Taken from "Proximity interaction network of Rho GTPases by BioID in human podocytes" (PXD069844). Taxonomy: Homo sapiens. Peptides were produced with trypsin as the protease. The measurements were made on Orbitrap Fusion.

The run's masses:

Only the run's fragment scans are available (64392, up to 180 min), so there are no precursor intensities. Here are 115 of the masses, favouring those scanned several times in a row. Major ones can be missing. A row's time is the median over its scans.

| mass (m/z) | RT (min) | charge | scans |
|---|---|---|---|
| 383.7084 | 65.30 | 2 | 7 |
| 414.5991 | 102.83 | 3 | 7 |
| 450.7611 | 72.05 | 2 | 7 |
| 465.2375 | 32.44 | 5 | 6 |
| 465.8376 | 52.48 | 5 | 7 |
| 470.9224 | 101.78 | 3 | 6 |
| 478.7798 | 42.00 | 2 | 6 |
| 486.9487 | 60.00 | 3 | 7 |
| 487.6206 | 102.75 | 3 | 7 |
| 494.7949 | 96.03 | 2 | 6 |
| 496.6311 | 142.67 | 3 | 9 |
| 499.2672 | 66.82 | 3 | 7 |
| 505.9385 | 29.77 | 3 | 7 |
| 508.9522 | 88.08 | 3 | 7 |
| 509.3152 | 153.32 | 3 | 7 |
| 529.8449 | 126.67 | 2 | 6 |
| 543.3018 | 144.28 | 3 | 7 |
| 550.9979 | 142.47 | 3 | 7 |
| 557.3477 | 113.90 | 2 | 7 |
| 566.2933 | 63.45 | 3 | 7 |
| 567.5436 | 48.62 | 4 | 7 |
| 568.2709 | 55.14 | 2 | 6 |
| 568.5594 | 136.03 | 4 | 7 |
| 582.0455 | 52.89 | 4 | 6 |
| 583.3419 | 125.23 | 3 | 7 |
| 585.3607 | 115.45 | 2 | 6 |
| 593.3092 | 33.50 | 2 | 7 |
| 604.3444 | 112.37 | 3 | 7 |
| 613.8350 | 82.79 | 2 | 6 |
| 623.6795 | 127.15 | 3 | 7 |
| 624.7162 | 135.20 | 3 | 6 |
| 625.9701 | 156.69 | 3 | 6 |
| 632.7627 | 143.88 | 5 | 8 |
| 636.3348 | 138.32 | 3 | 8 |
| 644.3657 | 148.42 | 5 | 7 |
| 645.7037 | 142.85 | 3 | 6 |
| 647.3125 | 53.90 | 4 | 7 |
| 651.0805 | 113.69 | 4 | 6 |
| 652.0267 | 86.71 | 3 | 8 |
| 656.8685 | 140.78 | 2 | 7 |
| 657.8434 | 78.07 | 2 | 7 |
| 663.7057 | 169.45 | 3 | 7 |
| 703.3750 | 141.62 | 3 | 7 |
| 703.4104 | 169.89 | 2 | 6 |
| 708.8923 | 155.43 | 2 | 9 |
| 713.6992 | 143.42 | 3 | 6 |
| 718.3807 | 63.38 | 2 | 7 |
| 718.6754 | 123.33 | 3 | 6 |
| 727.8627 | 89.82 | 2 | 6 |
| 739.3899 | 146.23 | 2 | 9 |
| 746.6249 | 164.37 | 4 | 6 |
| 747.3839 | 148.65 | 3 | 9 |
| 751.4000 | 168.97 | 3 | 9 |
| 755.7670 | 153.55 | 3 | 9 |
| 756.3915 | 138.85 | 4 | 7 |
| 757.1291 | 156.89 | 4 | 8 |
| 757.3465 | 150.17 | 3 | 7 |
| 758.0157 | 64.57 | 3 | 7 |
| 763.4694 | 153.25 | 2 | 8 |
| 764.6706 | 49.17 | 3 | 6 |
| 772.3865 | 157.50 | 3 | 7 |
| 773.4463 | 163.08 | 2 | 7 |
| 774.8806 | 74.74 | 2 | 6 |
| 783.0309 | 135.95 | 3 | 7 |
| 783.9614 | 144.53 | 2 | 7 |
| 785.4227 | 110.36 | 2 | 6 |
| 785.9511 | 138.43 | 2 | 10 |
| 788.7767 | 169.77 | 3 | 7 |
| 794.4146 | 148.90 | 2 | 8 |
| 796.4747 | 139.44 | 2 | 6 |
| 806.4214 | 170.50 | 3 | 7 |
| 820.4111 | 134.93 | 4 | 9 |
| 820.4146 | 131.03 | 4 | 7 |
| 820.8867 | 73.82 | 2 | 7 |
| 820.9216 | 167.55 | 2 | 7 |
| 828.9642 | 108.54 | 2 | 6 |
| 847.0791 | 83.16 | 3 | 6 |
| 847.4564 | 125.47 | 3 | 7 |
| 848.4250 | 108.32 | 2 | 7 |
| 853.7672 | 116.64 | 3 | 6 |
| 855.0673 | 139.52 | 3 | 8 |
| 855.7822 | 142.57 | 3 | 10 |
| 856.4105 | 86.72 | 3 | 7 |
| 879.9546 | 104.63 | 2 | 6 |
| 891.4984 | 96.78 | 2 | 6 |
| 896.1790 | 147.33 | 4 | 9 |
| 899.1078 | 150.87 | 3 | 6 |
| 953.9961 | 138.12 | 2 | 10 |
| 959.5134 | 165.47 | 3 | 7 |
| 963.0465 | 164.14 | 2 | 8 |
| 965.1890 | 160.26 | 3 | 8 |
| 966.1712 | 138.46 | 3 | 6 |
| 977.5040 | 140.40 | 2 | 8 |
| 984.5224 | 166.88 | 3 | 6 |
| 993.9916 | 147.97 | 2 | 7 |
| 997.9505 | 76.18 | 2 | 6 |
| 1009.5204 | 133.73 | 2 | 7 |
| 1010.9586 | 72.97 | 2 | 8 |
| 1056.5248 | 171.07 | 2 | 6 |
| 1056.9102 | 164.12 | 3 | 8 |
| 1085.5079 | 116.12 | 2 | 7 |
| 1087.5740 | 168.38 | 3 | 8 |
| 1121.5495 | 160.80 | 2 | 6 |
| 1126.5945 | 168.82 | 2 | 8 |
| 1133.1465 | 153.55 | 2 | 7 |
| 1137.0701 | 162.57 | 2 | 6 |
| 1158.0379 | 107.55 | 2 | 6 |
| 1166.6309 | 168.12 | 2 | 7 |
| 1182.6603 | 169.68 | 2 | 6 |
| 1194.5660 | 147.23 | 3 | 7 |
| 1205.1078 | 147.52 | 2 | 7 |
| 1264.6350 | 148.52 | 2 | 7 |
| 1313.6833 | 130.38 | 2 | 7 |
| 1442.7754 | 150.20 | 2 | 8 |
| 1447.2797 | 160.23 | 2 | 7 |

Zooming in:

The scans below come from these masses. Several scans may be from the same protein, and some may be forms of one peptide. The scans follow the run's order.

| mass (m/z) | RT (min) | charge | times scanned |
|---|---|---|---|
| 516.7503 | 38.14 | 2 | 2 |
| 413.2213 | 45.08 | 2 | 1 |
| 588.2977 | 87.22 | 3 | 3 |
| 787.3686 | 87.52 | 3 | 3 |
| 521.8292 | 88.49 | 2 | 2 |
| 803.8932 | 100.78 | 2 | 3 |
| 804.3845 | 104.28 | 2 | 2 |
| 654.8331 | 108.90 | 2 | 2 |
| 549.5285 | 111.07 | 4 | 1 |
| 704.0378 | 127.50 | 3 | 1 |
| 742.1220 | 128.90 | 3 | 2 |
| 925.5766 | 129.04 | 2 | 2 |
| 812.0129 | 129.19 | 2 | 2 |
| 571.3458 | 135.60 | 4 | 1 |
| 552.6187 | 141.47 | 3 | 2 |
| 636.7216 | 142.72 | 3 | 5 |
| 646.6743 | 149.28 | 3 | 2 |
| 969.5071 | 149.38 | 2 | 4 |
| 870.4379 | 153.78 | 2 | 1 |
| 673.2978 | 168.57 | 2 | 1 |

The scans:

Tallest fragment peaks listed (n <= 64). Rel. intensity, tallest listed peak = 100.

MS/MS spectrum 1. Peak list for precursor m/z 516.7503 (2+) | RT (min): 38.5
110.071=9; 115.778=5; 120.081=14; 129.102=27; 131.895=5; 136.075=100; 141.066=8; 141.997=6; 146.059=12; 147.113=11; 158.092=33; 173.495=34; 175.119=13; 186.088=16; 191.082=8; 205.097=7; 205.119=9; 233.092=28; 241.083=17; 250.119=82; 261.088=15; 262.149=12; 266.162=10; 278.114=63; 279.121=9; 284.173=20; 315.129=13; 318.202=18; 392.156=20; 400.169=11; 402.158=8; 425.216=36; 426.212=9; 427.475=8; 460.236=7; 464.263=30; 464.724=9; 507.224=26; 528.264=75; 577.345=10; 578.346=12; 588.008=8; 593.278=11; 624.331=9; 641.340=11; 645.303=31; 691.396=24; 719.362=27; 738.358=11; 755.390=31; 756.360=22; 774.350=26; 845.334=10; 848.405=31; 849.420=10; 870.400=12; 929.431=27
Matches: {"NYNLPM[+15.9949]HK": "very strong, 99%"}
Protein: Large ribosomal subunit protein uL4 (RPL4, P36578)
Fragment matches:
y1: 147.113
y2: 284.173
y4: 528.264
y5: 641.340
y6: 755.390
b2: 278.114
b3: 392.156
y1-H2O: 129.102
y2-H2O: 266.162
y4-CH4SO: 464.263
y5-CH4SO: 577.345
y6-CH4SO: 691.396
y6-NH3: 738.358
b2-NH3: 261.088
a2: 250.119
immonium H: 110.071
immonium Y: 136.075

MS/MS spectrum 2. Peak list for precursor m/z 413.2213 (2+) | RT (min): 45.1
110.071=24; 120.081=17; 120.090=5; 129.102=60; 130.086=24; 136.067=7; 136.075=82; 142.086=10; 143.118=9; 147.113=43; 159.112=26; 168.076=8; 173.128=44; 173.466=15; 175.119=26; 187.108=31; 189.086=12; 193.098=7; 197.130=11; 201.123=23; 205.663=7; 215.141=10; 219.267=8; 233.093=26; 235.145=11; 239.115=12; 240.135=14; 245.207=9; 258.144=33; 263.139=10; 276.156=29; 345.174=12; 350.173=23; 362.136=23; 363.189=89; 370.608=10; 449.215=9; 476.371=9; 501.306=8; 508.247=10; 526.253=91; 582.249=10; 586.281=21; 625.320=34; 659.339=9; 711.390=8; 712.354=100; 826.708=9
Matches: {"ISVYSEK": "very strong, 99%"}
Protein: Large ribosomal subunit protein uL4 (RPL4, P36578)
Fragment matches:
y1: 147.113
y2: 276.156
y3: 363.189
y4: 526.253
y5: 625.320
y6: 712.354
b2: 201.123
y1-H2O: 129.102
y1-NH3: 130.086
y2-H2O: 258.144
y3-H2O: 345.174
y4-H2O: 508.247
a2: 173.128
int SV-CO: 159.112
int SV: 187.108
int VY-CO: 235.145
int VY: 263.139
int SVY: 350.173
immonium Y: 136.075

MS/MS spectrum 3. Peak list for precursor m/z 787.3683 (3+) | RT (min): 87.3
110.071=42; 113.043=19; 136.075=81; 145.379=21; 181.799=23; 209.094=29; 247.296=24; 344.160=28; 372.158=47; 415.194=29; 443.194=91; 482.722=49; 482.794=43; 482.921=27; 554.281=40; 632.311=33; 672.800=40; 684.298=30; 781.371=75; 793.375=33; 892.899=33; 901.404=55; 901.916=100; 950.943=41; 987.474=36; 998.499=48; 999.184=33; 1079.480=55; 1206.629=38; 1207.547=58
Matches: {"QPYAVSELAGHQTSAES[+27.9949]WGTGR": "very weak, 15%", "QPYAVSELAGHQTS[+27.9949]AESWGTGR": "very weak, 15%", "QPYAVSELAGHQTSAESWGT[+27.9949]GR": "very weak, 5%"}
Localization is not certain.
Protein: Large ribosomal subunit protein uL4 (RPL4, P36578), if the peptide is right
Fragment matches (top candidate):
y10: 1079.480
y11: 1207.547
y12++: 672.800
y15++: 793.375
y17++: 901.404
y18++: 950.943
b17++: 892.899
b2-NH3: 209.094
b3-NH3: 372.158
b4-NH3: 443.194
b10-H2O: 998.499
b12-H2O++: 632.311
precursor-H2O+++: 781.371
immonium H: 110.071
immonium Y: 136.075

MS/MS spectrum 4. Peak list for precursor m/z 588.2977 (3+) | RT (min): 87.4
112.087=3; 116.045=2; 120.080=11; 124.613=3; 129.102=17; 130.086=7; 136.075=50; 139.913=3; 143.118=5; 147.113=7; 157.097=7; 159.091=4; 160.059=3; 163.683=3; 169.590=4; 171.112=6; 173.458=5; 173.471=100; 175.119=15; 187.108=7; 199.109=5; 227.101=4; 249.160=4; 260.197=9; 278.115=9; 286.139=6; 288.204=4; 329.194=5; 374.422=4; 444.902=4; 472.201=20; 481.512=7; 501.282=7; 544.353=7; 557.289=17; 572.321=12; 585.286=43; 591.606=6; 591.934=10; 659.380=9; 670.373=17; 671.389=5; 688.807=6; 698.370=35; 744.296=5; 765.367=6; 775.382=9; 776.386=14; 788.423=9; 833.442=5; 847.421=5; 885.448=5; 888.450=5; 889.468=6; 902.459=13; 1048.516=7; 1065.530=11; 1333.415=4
Matches: {"RGPC[+58.0055]IIYNEDNGIIK": "very strong, 99%"}
Protein: Large ribosomal subunit protein uL4 (RPL4, P36578)
Fragment matches:
y1: 147.113
y2: 260.197
y5: 544.353
y6: 659.380
y7: 788.423
y8: 902.459
y9: 1065.530
y13++: 775.382
b4: 472.201
b5: 585.286
b6: 698.370
y1-H2O: 129.102
y1-NH3: 130.086
y8-NH3: 885.448
y9-NH3: 1048.516
a5: 557.289
a6: 670.373
immonium R-NH3: 112.087
immonium Y: 136.075

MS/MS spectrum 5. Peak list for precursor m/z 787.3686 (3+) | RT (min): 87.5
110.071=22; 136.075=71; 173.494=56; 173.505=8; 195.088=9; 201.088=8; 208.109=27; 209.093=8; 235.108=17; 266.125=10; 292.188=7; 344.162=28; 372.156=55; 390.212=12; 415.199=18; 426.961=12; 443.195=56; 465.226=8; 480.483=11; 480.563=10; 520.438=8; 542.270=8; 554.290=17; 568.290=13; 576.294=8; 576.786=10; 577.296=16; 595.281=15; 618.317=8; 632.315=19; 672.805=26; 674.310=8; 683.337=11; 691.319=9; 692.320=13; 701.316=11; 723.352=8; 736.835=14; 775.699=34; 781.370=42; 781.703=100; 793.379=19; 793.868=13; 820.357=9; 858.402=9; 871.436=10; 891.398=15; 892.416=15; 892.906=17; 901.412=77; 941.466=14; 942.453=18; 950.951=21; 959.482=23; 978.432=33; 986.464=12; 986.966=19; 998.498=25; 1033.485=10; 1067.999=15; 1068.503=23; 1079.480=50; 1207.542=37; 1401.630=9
Matches: {"QPYAVSELAGHQTSAES[+27.9949]WGTGR": "strong, 90%"}
Protein: Large ribosomal subunit protein uL4 (RPL4, P36578)
Fragment matches:
y4: 390.212
y5: 576.294
y6: 691.319
y7: 820.357
y8: 891.398
y9: 978.432
y10: 1079.480
y11: 1207.542
y12++: 672.805
y13: 1401.630
y13++: 701.316
y14++: 736.835
y15++: 793.379
y17++: 901.412
y18++: 950.951
y19++: 986.464
y20++: 1067.999
b9: 959.482
b11++: 577.296
b17++: 892.906
y17-H2O++: 892.416
b2-H2O: 208.109
b2-NH3: 209.093
b3-NH3: 372.156
b4-NH3: 443.195
b5-NH3: 542.270
b8-NH3: 871.436
b9-H2O: 941.466
b9-NH3: 942.453
b10-H2O: 998.498
b11-H2O++: 568.290
b12-H2O++: 632.315
b13-NH3++: 683.337
precursor-H2O+++: 781.370
precursor-NH3+++: 781.703
int GH: 195.088
int AE: 201.088
int YA: 235.108
int HQ: 266.125
immonium H: 110.071
immonium Y: 136.075
y19++ iso1: 986.966
y20++ iso1: 1068.503

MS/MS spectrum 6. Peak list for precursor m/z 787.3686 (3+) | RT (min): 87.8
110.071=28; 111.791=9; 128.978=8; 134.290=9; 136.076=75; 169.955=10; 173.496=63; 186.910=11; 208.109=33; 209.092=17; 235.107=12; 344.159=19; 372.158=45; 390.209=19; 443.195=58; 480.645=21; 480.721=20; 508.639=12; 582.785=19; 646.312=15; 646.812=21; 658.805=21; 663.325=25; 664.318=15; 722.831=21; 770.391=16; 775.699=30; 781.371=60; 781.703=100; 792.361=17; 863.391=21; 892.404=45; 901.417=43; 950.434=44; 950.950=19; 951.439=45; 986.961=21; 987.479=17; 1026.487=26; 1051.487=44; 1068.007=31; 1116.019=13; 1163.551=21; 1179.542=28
The same precursor as scan 5 and at about the same time. A modification may sit on another residue here, which would move the fragments between the two sites. The peaks in common include that scan's y4, y17++, y18++ and y20++.
Matches: {"QPYAVS[+27.9949]ELAGHQTSAESWGTGR": "strong, 85%"}
Protein: Large ribosomal subunit protein uL4 (RPL4, P36578)
Fragment matches:
y4: 390.209
y6: 663.325
y7: 792.361
y8: 863.391
y9: 950.434
y10: 1051.487
y11: 1179.542
y12++: 658.805
y14++: 722.831
y17++: 901.417
y18++: 950.950
y20++: 1068.007
b9: 987.479
y17-H2O++: 892.404
b2-H2O: 208.109
b2-NH3: 209.092
b3-NH3: 372.158
b4-NH3: 443.195
b10-H2O: 1026.487
b11-H2O: 1163.551
b12-H2O++: 646.312
b12-NH3++: 646.812
precursor-H2O+++: 781.371
precursor-NH3+++: 781.703
int YA: 235.107
immonium H: 110.071
immonium Y: 136.076
y9 iso1: 951.439

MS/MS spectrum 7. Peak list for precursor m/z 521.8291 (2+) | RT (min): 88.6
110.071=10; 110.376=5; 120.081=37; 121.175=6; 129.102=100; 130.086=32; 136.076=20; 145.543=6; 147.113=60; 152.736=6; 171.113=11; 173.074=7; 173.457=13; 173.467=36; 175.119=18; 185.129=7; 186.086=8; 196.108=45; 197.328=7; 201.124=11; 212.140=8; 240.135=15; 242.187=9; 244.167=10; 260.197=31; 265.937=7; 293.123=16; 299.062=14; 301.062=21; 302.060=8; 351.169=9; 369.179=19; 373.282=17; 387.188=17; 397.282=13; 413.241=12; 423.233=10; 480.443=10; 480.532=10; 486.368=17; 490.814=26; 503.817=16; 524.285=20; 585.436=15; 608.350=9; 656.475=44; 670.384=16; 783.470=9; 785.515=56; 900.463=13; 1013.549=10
Matches: {"[+27.9949]-TKEAVLLLK": "strong, 90%"}
Protein: Large ribosomal subunit protein uL4 (RPL4, P36578)
Fragment matches:
y1: 147.113
y2: 260.197
y3: 373.282
y4: 486.368
y5: 585.436
y6: 656.475
y7: 785.515
b3: 387.188
b6: 670.384
b7: 783.470
y1-H2O: 129.102
y1-NH3: 130.086
y2-H2O: 242.187
b2-H2O: 240.135
b3-H2O: 369.179
int AVLL: 397.282
int EAVL: 413.241

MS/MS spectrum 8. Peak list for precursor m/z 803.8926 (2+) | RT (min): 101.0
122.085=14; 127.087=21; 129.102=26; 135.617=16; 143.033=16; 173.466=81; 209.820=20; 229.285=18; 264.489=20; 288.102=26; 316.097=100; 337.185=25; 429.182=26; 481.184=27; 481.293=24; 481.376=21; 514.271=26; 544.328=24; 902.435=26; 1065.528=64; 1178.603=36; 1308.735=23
Against scan 4, this peptide measures about 156.10 Da lighter. The peaks in common include scan 4's y9. Shifted by that mass: scan 4's b4 to 316.097 (b3 here), b5 to 429.182 (b4 here).
Matches: {"GPC[+58.0055]IIYNEDNGIIK": "weak, 60%"}
Protein: Large ribosomal subunit protein uL4 (RPL4, P36578), if the peptide is right
Fragment matches:
y9: 1065.528
y10: 1178.603
b3: 316.097
b4: 429.182
y1-H2O: 129.102
a2: 127.087
a3: 288.102

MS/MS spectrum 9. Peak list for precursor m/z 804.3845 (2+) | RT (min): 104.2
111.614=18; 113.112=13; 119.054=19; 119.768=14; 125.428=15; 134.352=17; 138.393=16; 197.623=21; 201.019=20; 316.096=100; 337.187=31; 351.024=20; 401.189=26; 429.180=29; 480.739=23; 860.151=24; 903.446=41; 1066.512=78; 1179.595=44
Matches: {"GPC[+58.0055]IIYNEDN[+0.9840]GIIK": "moderate, 75%", "GPC[+58.0055]IIYN[+0.9840]EDNGIIK": "very weak, 15%"}
Localization is not certain.
Protein: Large ribosomal subunit protein uL4 (RPL4, P36578)
Fragment matches (top candidate):
y8: 903.446
y9: 1066.512
y10: 1179.595
b3: 316.096
b4: 429.180
a4: 401.189

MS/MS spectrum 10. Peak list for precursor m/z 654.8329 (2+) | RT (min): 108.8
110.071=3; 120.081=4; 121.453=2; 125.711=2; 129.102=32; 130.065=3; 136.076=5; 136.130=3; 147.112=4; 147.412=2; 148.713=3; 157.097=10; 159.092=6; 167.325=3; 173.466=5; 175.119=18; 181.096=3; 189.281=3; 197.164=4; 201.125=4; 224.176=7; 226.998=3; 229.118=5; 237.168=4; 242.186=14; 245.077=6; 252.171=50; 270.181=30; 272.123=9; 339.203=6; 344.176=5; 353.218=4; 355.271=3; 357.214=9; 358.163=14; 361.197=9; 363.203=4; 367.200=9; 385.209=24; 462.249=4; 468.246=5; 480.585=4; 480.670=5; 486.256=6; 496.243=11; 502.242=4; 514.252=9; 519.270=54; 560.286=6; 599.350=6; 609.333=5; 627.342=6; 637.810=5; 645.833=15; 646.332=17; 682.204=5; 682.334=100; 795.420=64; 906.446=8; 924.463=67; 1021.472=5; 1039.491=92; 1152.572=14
Matches: {"[+27.9949]-KLDELYGTWR": "moderate, 75%", "K[+27.9949]LDELYGTWR": "very weak, 10%"}
Localization is not certain.
Protein: Large ribosomal subunit protein uL4 (RPL4, P36578)
Fragment matches (top candidate):
y1: 175.119
y2: 361.197
y3: 462.249
y4: 519.270
y5: 682.334
y6: 795.420
y7: 924.463
y8: 1039.491
y9: 1152.572
b1: 157.097
b2: 270.181
b3: 385.209
b4: 514.252
b5: 627.342
y2-NH3: 344.176
y4-NH3: 502.242
y7-H2O: 906.446
y8-H2O: 1021.472
b2-H2O: 252.171
b3-H2O: 367.200
b4-H2O: 496.243
b5-H2O: 609.333
a1: 129.102
a2: 242.186
a3: 357.214
a4: 486.256
precursor-H2O++: 645.833
precursor-NH3++: 646.332
int LD-CO: 201.125
int LD: 229.118
int DE: 245.077
int LDE: 358.163
immonium Y: 136.076
immonium W: 159.092

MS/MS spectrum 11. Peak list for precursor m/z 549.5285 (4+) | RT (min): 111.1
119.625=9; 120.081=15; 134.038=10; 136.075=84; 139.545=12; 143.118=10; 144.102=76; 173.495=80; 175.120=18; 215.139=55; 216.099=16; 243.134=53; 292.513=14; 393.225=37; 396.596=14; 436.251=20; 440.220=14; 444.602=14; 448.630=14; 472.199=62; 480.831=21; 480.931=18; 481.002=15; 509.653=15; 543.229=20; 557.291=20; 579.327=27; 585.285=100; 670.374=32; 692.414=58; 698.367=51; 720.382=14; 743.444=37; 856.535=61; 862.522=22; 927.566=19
Matches: {"RGPC[+58.0055]IIYNEDNGIIK[+58.0055]AFR": "weak, 40%"}
Protein: Large ribosomal subunit protein uL4 (RPL4, P36578), if the peptide is right
Fragment matches:
y1: 175.120
y3: 393.225
y4: 579.327
y5: 692.414
y7: 862.522
b4: 472.199
b5: 585.285
b6: 698.367
a5: 557.291
a6: 670.374
immonium F: 120.081
immonium Y: 136.075

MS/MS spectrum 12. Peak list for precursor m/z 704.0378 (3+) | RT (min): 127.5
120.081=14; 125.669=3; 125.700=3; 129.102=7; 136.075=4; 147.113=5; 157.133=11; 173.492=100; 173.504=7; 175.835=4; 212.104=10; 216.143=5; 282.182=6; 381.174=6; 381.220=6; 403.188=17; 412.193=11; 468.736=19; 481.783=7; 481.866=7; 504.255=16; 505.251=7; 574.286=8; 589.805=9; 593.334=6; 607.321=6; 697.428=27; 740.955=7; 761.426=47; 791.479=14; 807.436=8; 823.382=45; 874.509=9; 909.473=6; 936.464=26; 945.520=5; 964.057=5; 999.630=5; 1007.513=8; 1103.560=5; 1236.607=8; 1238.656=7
Matches: {"RYAIC[+58.0055]SALAASALPALVM[+15.9949]SK": "strong, 90%"}
Protein: Large ribosomal subunit protein uL4 (RPL4, P36578)
Fragment matches:
y1: 147.113
y5: 593.334
y7: 761.426
y7++: 381.220
y8: 874.509
b7: 823.382
b7++: 412.193
b8: 936.464
b8++: 468.736
b9++: 504.255
b12: 1236.607
y1-H2O: 129.102
y7-CH4SO: 697.428
b7-H2O++: 403.188
b11-H2O++: 574.286
int ALP: 282.182
immonium Y: 136.075

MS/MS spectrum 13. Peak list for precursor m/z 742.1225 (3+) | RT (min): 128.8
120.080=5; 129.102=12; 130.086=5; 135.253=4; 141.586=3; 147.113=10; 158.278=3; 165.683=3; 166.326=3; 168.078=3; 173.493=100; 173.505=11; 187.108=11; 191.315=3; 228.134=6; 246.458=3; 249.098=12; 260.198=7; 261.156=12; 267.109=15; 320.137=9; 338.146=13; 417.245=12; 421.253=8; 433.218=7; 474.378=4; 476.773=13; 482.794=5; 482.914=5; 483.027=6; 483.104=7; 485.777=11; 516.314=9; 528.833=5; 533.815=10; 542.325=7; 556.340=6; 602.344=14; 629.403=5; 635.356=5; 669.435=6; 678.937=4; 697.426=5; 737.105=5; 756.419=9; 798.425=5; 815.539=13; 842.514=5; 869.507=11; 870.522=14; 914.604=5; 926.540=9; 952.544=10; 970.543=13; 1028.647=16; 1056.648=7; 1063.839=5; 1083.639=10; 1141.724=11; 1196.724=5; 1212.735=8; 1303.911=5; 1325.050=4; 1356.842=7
Matches: {"AFRNIPGITLLNVSKLNILK": "very strong, 99%"}
Protein: Large ribosomal subunit protein uL4 (RPL4, P36578)
Fragment matches:
y1: 147.113
y2: 260.198
y7: 815.539
y8: 914.604
y9: 1028.647
y10: 1141.724
b5: 602.344
b7: 756.419
b8: 869.507
b9: 970.543
b9++: 485.777
b10: 1083.639
b10++: 542.325
b11: 1196.724
b17++: 926.540
y1-H2O: 129.102
y1-NH3: 130.086
y12-H2O++: 669.435
b9-H2O: 952.544
b9-H2O++: 476.773
b10-NH3++: 533.815
immonium F: 120.080

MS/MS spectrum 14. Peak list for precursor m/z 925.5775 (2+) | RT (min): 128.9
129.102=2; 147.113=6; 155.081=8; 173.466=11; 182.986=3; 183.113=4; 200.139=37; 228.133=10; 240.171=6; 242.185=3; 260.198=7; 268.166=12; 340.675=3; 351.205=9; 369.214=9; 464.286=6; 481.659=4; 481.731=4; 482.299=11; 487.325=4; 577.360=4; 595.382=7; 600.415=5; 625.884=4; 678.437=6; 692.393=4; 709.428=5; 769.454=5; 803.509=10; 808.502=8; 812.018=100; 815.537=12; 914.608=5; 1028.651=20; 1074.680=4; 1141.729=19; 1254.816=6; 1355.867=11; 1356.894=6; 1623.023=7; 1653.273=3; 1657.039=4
Compared with scan 13, this peptide measures about 374.21 Da lighter. The peaks in common include scan 13's y1, y2, y7, y8, y9 and y10. Moved by the same mass: that scan's b5 to 228.133 (b2 here), b10 to 709.428 (b7 here).
Matches: {"NIPGITLLNVSKLNILK": "very strong, 99%"}
Protein: Large ribosomal subunit protein uL4 (RPL4, P36578)
Fragment matches:
y1: 147.113
y2: 260.198
y4: 487.325
y5: 600.415
y7: 815.537
y8: 914.608
y9: 1028.651
y10: 1141.729
y11: 1254.816
y12: 1355.867
y12++: 678.437
y15: 1623.023
y15++: 812.018
b2: 228.133
b7: 709.428
b12++: 625.884
y1-H2O: 129.102
y2-H2O: 242.185
y15-NH3++: 803.509
b7-NH3: 692.393
a2: 200.139
int PG: 155.081
int IPG: 268.166
int PGIT: 369.214
int PGITL: 482.299
int PGITLL: 595.382

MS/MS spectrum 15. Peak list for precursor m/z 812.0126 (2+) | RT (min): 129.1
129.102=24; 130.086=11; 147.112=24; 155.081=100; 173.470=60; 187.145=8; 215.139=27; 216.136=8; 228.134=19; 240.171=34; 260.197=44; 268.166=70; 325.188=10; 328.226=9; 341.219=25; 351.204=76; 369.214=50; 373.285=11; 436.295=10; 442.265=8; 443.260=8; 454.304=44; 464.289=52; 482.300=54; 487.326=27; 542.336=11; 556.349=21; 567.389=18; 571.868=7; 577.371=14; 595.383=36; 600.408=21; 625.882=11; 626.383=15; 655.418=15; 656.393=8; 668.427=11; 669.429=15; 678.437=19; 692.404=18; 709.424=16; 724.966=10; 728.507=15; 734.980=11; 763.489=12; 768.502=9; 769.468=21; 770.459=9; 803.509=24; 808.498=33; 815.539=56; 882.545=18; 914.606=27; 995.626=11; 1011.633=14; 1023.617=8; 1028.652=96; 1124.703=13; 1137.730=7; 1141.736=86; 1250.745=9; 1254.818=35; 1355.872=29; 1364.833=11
Relative to scan 14, the neutral mass is about 227.13 Da lighter. Shared peaks include scan 14's y5, y7, y8, y9, y10, y11, y12 and y12++. Shifted by that mass: scan 14's b7 to 482.300 (b5 here).
Matches: {"PGITLLNVSKLNILK": "very strong, 99%"}
Protein: Large ribosomal subunit protein uL4 (RPL4, P36578)
Fragment matches:
y1: 147.112
y2: 260.197
y3: 373.285
y4: 487.326
y5: 600.408
y6: 728.507
y7: 815.539
y8: 914.606
y9: 1028.652
y10: 1141.736
y11: 1254.818
y12: 1355.872
y12++: 678.437
y13++: 734.980
y14++: 763.489
b2: 155.081
b3: 268.166
b4: 369.214
b5: 482.300
b6: 595.383
b7: 709.424
b8: 808.498
b10: 1023.617
b12: 1250.745
b12++: 625.882
y1-H2O: 129.102
y1-NH3: 130.086
y9-NH3: 1011.633
y10-NH3: 1124.703
y12-H2O++: 669.429
b4-H2O: 351.204
b5-H2O: 464.289
b6-H2O: 577.371
b7-NH3: 692.404
a3: 240.171
a4: 341.219
a5: 454.304
a6: 567.389
a10: 995.626
precursor-NH3++: 803.509
int IT-CO: 187.145
int IT: 215.139
int SK: 216.136
int LN: 228.134
int ITL: 328.226
int TLLN: 442.265
int SKLN: 443.260
b12++ iso1: 626.383

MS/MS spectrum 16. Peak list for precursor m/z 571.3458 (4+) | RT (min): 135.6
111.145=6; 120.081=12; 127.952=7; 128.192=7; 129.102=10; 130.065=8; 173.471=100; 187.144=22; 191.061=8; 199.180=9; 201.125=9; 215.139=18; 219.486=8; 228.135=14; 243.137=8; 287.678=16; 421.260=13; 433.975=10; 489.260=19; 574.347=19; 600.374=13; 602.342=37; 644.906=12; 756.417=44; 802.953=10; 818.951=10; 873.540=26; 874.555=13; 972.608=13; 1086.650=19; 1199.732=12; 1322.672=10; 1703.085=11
Matches: {"AFRNIPGITLLNVSK[+58.0055]LNILK": "very weak, 35%"}
Protein: Large ribosomal subunit protein uL4 (RPL4, P36578), if the peptide is right
Fragment matches:
y3++: 187.144
y7: 873.540
y8: 972.608
y9: 1086.650
y10: 1199.732
y10++: 600.374
b4: 489.260
b5: 602.342
b7: 756.417
y1-H2O: 129.102
a5: 574.347
immonium F: 120.081

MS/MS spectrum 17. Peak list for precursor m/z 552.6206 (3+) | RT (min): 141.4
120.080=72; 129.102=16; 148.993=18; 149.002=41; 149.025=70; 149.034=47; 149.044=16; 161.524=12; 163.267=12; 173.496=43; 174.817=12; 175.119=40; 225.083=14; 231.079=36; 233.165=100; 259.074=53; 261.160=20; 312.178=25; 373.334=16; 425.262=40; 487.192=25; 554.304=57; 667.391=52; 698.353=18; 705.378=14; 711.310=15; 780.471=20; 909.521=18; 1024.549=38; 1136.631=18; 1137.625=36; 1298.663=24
Matches: {"IFPC[+58.0055]LDELLEIHR": "very strong, 99%"}
Protein: Rho guanine nucleotide exchange factor 28 (ARHGEF28, Q8N1W1)
Fragment matches:
y1: 175.119
y2: 312.178
y3: 425.262
y4: 554.304
y5: 667.391
y6: 780.471
y7: 909.521
y8: 1024.549
y9: 1137.625
y11++: 698.353
b2: 261.160
a2: 233.165
int PC[+58.0055]-CO: 231.079
int PC[+58.0055]: 259.074
immonium F: 120.080

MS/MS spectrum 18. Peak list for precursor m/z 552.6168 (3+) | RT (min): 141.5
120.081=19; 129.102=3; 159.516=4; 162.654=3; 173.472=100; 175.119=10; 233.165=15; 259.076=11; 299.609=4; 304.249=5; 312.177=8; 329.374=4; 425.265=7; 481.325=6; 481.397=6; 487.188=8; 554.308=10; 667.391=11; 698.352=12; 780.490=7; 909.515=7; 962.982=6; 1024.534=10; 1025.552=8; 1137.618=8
The same precursor as scan 17 and at about the same time. Shared peaks include scan 17's y2, y3, y4, y5, y7, y8, y9 and y11++.
Matches: {"IFPC[+58.0055]LDELLEIHR": "strong, 90%"}
Protein: Rho guanine nucleotide exchange factor 28 (ARHGEF28, Q8N1W1)
Fragment matches:
y1: 175.119
y2: 312.177
y3: 425.265
y4: 554.308
y5: 667.391
y7: 909.515
y8: 1024.534
y9: 1137.618
y11++: 698.352
a2: 233.165
int PC[+58.0055]LD: 487.188
immonium F: 120.081

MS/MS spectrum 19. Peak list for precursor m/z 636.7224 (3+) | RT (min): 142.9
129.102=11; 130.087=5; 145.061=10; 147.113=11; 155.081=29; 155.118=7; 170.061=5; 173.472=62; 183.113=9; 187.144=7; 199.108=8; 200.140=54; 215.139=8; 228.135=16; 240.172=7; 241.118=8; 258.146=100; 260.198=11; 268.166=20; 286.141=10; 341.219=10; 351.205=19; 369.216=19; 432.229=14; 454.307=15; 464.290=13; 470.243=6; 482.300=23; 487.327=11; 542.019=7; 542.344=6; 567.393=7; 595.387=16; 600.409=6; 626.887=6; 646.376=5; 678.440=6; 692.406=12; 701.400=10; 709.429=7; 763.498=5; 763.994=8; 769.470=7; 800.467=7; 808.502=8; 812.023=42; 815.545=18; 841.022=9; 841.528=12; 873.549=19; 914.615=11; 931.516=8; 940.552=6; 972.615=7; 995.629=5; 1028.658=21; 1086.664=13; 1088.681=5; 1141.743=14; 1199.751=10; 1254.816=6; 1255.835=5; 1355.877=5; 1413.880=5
Matches: {"NIPGITLLNVSK[+58.0055]LNILK": "very weak, 30%"}
Protein: Large ribosomal subunit protein uL4 (RPL4, P36578), if the peptide is right
Fragment matches:
y1: 147.113
y2: 260.198
y3++: 187.144
y4: 487.327
y5: 600.409
y7: 873.549
y8: 972.615
y9: 1086.664
y10: 1199.751
y12: 1413.880
y13++: 763.994
y15++: 841.022
b2: 228.135
b7: 709.429
y1-H2O: 129.102
y1-NH3: 130.087
y6-NH3: 769.470
b7-NH3: 692.406
b12-NH3++: 646.376
a2: 200.140
int IPG: 268.166
int LLN: 341.219
int PGIT: 369.216
int LNIL: 454.307
int PGITL: 482.300
int PGITLL: 595.387
y15++ iso1: 841.528

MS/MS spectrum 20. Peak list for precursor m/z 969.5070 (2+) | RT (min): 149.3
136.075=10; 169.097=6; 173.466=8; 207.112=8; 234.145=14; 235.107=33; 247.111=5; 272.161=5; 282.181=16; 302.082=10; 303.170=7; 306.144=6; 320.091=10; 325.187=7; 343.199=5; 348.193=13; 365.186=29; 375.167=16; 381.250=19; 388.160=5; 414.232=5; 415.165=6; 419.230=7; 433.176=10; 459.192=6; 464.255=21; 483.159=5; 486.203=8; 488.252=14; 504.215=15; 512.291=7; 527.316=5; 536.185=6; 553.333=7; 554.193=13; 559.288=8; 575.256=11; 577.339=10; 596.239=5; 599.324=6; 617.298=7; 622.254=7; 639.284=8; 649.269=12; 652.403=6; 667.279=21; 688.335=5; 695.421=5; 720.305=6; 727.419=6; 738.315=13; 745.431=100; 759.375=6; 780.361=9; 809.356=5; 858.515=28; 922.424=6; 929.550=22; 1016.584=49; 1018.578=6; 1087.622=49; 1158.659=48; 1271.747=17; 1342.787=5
Matches: {"YAIC[+58.0055]SALAASALPALVMSK": "very strong, 99%"}
Protein: Large ribosomal subunit protein uL4 (RPL4, P36578)
Fragment matches:
y2: 234.145
y3: 365.186
y4: 464.255
y5: 577.339
y7: 745.431
y8: 858.515
y9: 929.550
y10: 1016.584
y11: 1087.622
y12: 1158.659
y13: 1271.747
y14: 1342.787
b2: 235.107
b3: 348.193
b5: 596.239
b6: 667.279
b7: 780.361
y7-H2O: 727.419
b6-H2O: 649.269
a2: 207.112
a6: 639.284
int PA: 169.097
int SAL: 272.161
int ALP: 282.181
int C[+58.0055]SA-H2O: 302.082
int C[+58.0055]SA: 320.091
int SALA: 343.199
int PALV: 381.250
int AIC[+58.0055]S: 433.176
int PALVM: 512.291
int PALVMS: 599.324
immonium Y: 136.075

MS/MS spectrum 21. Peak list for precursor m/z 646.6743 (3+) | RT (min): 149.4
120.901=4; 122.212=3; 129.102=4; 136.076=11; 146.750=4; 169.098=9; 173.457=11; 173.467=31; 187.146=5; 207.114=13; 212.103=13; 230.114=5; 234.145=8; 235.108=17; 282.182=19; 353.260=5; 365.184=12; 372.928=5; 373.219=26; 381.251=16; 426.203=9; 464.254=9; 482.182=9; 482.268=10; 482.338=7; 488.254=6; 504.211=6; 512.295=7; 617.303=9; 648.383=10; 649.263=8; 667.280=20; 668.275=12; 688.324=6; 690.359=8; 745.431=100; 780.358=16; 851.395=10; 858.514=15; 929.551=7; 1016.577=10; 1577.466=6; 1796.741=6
Same neutral mass as scan 20, at another charge and at about the same time. Recurring here: that scan's b7, y2, y3, y4, y7, y8, y9 and y10.
Matches: {"YAIC[+58.0055]SALAASALPALVMSK": "very strong, 99%"}
Protein: Large ribosomal subunit protein uL4 (RPL4, P36578)
Fragment matches:
y2: 234.145
y3: 365.184
y4: 464.254
y6: 648.383
y7: 745.431
y7++: 373.219
y8: 858.514
y9: 929.551
y10: 1016.577
b2: 235.108
b6: 667.280
b7: 780.358
b8: 851.395
y1-H2O: 129.102
b6-H2O: 649.263
a2: 207.114
int PA: 169.098
int AAS-H2O: 212.103
int AAS: 230.114
int ALP: 282.182
int PALV: 381.251
int PALVM: 512.295
immonium Y: 136.076

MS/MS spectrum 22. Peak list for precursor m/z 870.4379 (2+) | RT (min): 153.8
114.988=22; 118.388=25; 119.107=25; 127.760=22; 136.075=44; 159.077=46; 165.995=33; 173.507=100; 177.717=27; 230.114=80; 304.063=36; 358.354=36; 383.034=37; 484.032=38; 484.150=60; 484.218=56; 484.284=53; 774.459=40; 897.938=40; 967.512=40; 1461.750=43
Matches: {"TGAIC[+58.0055]AIDYTWNLLK": "weak, 60%"}
Protein: Tyrosine-protein phosphatase non-receptor type 12 (PTPN12, Q05209), if the peptide is right
Fragment matches:
y6: 774.459
b2: 159.077
b3: 230.114
immonium Y: 136.075

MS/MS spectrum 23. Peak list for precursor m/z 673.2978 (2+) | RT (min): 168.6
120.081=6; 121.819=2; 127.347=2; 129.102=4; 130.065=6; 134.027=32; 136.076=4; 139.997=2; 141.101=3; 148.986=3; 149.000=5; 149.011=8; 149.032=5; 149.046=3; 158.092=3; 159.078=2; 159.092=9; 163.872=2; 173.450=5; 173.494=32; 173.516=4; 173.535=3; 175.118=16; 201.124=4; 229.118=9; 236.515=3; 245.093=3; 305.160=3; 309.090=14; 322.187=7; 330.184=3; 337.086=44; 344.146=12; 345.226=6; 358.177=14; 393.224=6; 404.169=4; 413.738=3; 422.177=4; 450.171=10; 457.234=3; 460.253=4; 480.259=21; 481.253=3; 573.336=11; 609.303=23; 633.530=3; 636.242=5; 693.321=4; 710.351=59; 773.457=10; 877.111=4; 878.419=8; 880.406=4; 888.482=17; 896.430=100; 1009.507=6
Matches: {"[+27.9949]-FC[+58.0055]IWTESAFR": "strong, 90%"}
Protein: Large ribosomal subunit protein uL4 (RPL4, P36578)
Fragment matches:
y1: 175.118
y2: 322.187
y3: 393.224
y4: 480.259
y5: 609.303
y6: 710.351
y7: 896.430
y8: 1009.507
b2: 337.086
b3: 450.171
b4: 636.242
y1-NH3: 158.092
y2-NH3: 305.160
y6-NH3: 693.321
y7-H2O: 878.419
a2: 309.090
a3: 422.177
int SA: 159.078
immonium F: 120.081
immonium W: 159.092

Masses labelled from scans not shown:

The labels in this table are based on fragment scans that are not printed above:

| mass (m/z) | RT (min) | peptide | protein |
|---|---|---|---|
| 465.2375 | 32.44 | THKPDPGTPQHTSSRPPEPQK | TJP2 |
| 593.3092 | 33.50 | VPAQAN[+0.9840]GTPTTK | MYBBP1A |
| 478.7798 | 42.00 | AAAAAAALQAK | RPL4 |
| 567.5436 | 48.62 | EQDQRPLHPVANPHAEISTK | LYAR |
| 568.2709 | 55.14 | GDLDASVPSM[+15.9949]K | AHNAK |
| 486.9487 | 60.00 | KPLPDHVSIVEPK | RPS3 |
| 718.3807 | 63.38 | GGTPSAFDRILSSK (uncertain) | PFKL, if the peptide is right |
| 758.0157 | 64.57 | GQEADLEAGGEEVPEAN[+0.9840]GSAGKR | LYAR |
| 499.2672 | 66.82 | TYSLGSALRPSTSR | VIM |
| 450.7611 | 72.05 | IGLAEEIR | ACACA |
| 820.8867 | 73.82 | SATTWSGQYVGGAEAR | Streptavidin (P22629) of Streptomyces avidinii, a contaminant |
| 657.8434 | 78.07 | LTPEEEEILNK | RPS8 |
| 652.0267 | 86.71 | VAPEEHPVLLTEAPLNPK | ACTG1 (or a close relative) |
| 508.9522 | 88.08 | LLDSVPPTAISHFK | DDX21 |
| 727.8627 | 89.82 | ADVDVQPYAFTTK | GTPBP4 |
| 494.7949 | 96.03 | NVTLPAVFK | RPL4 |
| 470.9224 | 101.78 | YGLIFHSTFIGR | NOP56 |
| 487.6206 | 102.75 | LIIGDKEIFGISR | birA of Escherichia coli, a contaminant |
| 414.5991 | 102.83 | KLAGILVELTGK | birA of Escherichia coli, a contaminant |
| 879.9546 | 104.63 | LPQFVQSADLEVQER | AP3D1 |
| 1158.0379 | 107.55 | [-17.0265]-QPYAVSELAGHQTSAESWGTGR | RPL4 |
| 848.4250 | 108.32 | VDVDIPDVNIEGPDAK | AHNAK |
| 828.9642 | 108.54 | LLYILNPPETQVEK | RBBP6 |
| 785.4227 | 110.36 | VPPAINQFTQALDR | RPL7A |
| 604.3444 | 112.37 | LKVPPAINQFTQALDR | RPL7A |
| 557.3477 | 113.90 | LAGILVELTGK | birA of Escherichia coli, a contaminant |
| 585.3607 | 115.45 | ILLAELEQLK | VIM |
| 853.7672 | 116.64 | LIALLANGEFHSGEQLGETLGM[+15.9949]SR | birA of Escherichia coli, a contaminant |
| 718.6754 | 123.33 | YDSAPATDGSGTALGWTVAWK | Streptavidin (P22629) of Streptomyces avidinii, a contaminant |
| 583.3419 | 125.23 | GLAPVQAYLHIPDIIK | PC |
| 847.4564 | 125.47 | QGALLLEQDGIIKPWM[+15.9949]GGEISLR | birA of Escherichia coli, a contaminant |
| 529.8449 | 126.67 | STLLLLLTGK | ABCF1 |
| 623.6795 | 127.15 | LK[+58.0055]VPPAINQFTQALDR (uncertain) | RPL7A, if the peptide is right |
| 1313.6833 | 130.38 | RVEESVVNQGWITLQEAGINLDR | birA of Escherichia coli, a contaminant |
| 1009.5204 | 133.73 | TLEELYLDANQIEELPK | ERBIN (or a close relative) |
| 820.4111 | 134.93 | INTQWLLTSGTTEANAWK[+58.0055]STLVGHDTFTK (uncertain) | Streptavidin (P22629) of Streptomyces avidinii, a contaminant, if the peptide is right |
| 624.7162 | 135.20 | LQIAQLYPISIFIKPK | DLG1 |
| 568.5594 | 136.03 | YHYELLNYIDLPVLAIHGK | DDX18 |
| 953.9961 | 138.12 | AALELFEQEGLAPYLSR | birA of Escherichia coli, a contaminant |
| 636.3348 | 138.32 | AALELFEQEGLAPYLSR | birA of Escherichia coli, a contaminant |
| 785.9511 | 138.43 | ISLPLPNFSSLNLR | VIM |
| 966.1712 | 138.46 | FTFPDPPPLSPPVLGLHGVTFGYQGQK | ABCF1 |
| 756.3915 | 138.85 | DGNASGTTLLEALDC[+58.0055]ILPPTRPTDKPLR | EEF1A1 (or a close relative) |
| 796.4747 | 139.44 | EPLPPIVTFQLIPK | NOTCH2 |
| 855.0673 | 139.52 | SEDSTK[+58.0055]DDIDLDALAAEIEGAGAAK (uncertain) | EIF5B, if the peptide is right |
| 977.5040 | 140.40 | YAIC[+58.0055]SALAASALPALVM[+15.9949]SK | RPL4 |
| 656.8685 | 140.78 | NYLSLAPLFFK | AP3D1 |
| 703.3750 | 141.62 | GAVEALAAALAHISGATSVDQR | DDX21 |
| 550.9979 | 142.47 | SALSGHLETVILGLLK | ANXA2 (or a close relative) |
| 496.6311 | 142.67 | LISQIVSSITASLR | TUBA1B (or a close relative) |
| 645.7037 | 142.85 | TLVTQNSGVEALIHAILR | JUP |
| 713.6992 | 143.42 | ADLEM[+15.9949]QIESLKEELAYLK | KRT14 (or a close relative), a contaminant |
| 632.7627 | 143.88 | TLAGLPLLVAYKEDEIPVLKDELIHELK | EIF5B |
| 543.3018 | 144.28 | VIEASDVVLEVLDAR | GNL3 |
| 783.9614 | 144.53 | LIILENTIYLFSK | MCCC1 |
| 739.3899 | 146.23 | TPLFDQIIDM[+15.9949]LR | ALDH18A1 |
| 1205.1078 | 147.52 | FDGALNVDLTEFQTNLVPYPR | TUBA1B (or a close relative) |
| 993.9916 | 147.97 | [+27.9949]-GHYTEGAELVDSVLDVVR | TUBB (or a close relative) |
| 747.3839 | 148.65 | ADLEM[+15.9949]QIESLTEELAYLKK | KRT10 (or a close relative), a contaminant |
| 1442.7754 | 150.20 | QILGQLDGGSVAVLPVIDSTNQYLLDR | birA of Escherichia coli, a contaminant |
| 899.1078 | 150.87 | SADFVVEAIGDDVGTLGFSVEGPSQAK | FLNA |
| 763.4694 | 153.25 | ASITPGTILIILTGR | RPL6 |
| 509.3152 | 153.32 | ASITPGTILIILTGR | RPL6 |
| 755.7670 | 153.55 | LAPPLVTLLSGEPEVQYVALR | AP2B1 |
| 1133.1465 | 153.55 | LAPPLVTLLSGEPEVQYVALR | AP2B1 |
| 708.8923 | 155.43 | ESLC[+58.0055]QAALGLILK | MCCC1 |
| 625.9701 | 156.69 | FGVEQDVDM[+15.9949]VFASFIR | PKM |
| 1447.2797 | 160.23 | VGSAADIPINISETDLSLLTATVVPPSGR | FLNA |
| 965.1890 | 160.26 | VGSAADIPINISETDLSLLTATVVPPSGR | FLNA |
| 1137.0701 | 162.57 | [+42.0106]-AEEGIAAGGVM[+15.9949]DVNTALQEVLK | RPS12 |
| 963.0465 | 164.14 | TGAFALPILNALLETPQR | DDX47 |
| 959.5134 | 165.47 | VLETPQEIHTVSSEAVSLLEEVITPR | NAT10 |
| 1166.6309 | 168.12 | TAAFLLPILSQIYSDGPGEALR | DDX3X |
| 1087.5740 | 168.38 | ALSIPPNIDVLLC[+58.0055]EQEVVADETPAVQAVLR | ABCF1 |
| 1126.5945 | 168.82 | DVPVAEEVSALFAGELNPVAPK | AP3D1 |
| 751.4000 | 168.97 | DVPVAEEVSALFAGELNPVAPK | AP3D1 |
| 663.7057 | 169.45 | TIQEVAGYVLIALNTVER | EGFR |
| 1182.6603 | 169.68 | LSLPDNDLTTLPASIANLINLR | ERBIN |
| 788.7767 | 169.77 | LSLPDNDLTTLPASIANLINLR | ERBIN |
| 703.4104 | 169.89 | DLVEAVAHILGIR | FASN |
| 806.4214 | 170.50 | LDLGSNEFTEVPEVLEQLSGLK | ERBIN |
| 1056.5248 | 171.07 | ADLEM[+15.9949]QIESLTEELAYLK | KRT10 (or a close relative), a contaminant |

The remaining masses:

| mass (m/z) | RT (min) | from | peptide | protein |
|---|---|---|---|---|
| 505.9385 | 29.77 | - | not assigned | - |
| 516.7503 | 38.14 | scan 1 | NYNLPM[+15.9949]HK | RPL4 |
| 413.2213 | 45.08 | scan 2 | ISVYSEK | RPL4 |
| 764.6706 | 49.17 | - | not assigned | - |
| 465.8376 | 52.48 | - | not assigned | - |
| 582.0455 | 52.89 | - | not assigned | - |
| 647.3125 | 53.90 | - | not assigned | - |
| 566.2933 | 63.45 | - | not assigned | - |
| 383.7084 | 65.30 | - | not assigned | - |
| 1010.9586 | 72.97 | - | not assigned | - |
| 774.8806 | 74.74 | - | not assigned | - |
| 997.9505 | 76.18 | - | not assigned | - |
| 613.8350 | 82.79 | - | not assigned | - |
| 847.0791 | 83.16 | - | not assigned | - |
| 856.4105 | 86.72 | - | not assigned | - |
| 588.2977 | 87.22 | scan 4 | RGPC[+58.0055]IIYNEDNGIIK | RPL4 |
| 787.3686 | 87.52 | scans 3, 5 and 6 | QPYAVSELAGHQTSAES[+27.9949]WGTGR | RPL4 |
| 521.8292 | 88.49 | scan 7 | [+27.9949]-TKEAVLLLK | RPL4 |
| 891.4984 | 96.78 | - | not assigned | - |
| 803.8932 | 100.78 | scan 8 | GPC[+58.0055]IIYNEDNGIIK (uncertain) | RPL4, if the peptide is right |
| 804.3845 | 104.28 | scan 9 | GPC[+58.0055]IIYNEDN[+0.9840]GIIK (site uncertain) | RPL4 |
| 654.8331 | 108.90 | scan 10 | [+27.9949]-KLDELYGTWR (site uncertain) | RPL4 |
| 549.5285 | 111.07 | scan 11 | RGPC[+58.0055]IIYNEDNGIIK[+58.0055]AFR (only a guess) | RPL4, if the peptide is right |
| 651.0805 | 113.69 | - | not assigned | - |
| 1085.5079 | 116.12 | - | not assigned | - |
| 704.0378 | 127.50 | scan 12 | RYAIC[+58.0055]SALAASALPALVM[+15.9949]SK | RPL4 |
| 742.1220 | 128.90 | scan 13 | AFRNIPGITLLNVSKLNILK | RPL4 |
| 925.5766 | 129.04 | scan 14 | NIPGITLLNVSKLNILK | RPL4 |
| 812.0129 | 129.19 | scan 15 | PGITLLNVSKLNILK | RPL4 |
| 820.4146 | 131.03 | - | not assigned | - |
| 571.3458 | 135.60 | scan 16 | AFRNIPGITLLNVSK[+58.0055]LNILK (only a guess) | RPL4, if the peptide is right |
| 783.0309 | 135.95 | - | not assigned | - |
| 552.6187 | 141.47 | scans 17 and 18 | IFPC[+58.0055]LDELLEIHR | ARHGEF28 |
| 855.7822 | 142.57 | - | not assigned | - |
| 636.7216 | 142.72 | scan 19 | NIPGITLLNVSK[+58.0055]LNILK (only a guess) | RPL4, if the peptide is right |
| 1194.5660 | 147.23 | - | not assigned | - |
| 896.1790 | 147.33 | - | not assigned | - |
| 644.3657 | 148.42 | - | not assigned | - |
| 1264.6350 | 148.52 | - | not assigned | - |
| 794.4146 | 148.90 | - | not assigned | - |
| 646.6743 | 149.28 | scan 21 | YAIC[+58.0055]SALAASALPALVMSK | RPL4 |
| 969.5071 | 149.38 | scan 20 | YAIC[+58.0055]SALAASALPALVMSK | RPL4 |
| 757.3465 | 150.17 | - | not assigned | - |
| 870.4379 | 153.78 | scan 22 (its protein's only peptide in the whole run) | TGAIC[+58.0055]AIDYTWNLLK (uncertain) | PTPN12, if the peptide is right (rests on one peptide) |
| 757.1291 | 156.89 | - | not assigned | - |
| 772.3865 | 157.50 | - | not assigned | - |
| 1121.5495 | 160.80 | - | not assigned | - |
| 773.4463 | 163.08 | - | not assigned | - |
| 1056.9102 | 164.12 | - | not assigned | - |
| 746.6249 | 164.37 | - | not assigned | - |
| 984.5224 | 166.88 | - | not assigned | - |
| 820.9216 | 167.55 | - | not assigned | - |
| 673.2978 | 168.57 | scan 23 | [+27.9949]-FC[+58.0055]IWTESAFR | RPL4 |

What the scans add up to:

- Scans 1, 2, 4, 5, 6, 7, 9, 10, 12, 13, 14, 15, 20, 21 and 23: 13 peptides of Large ribosomal subunit protein uL4 (RPL4, P36578). These scans cover residues 8-14, 50-71, 121-140, 164-172, 205-239, 249-268 and 276-283 of its 427 residues. Scans 3, 8, 11, 16 and 19 may belong here too.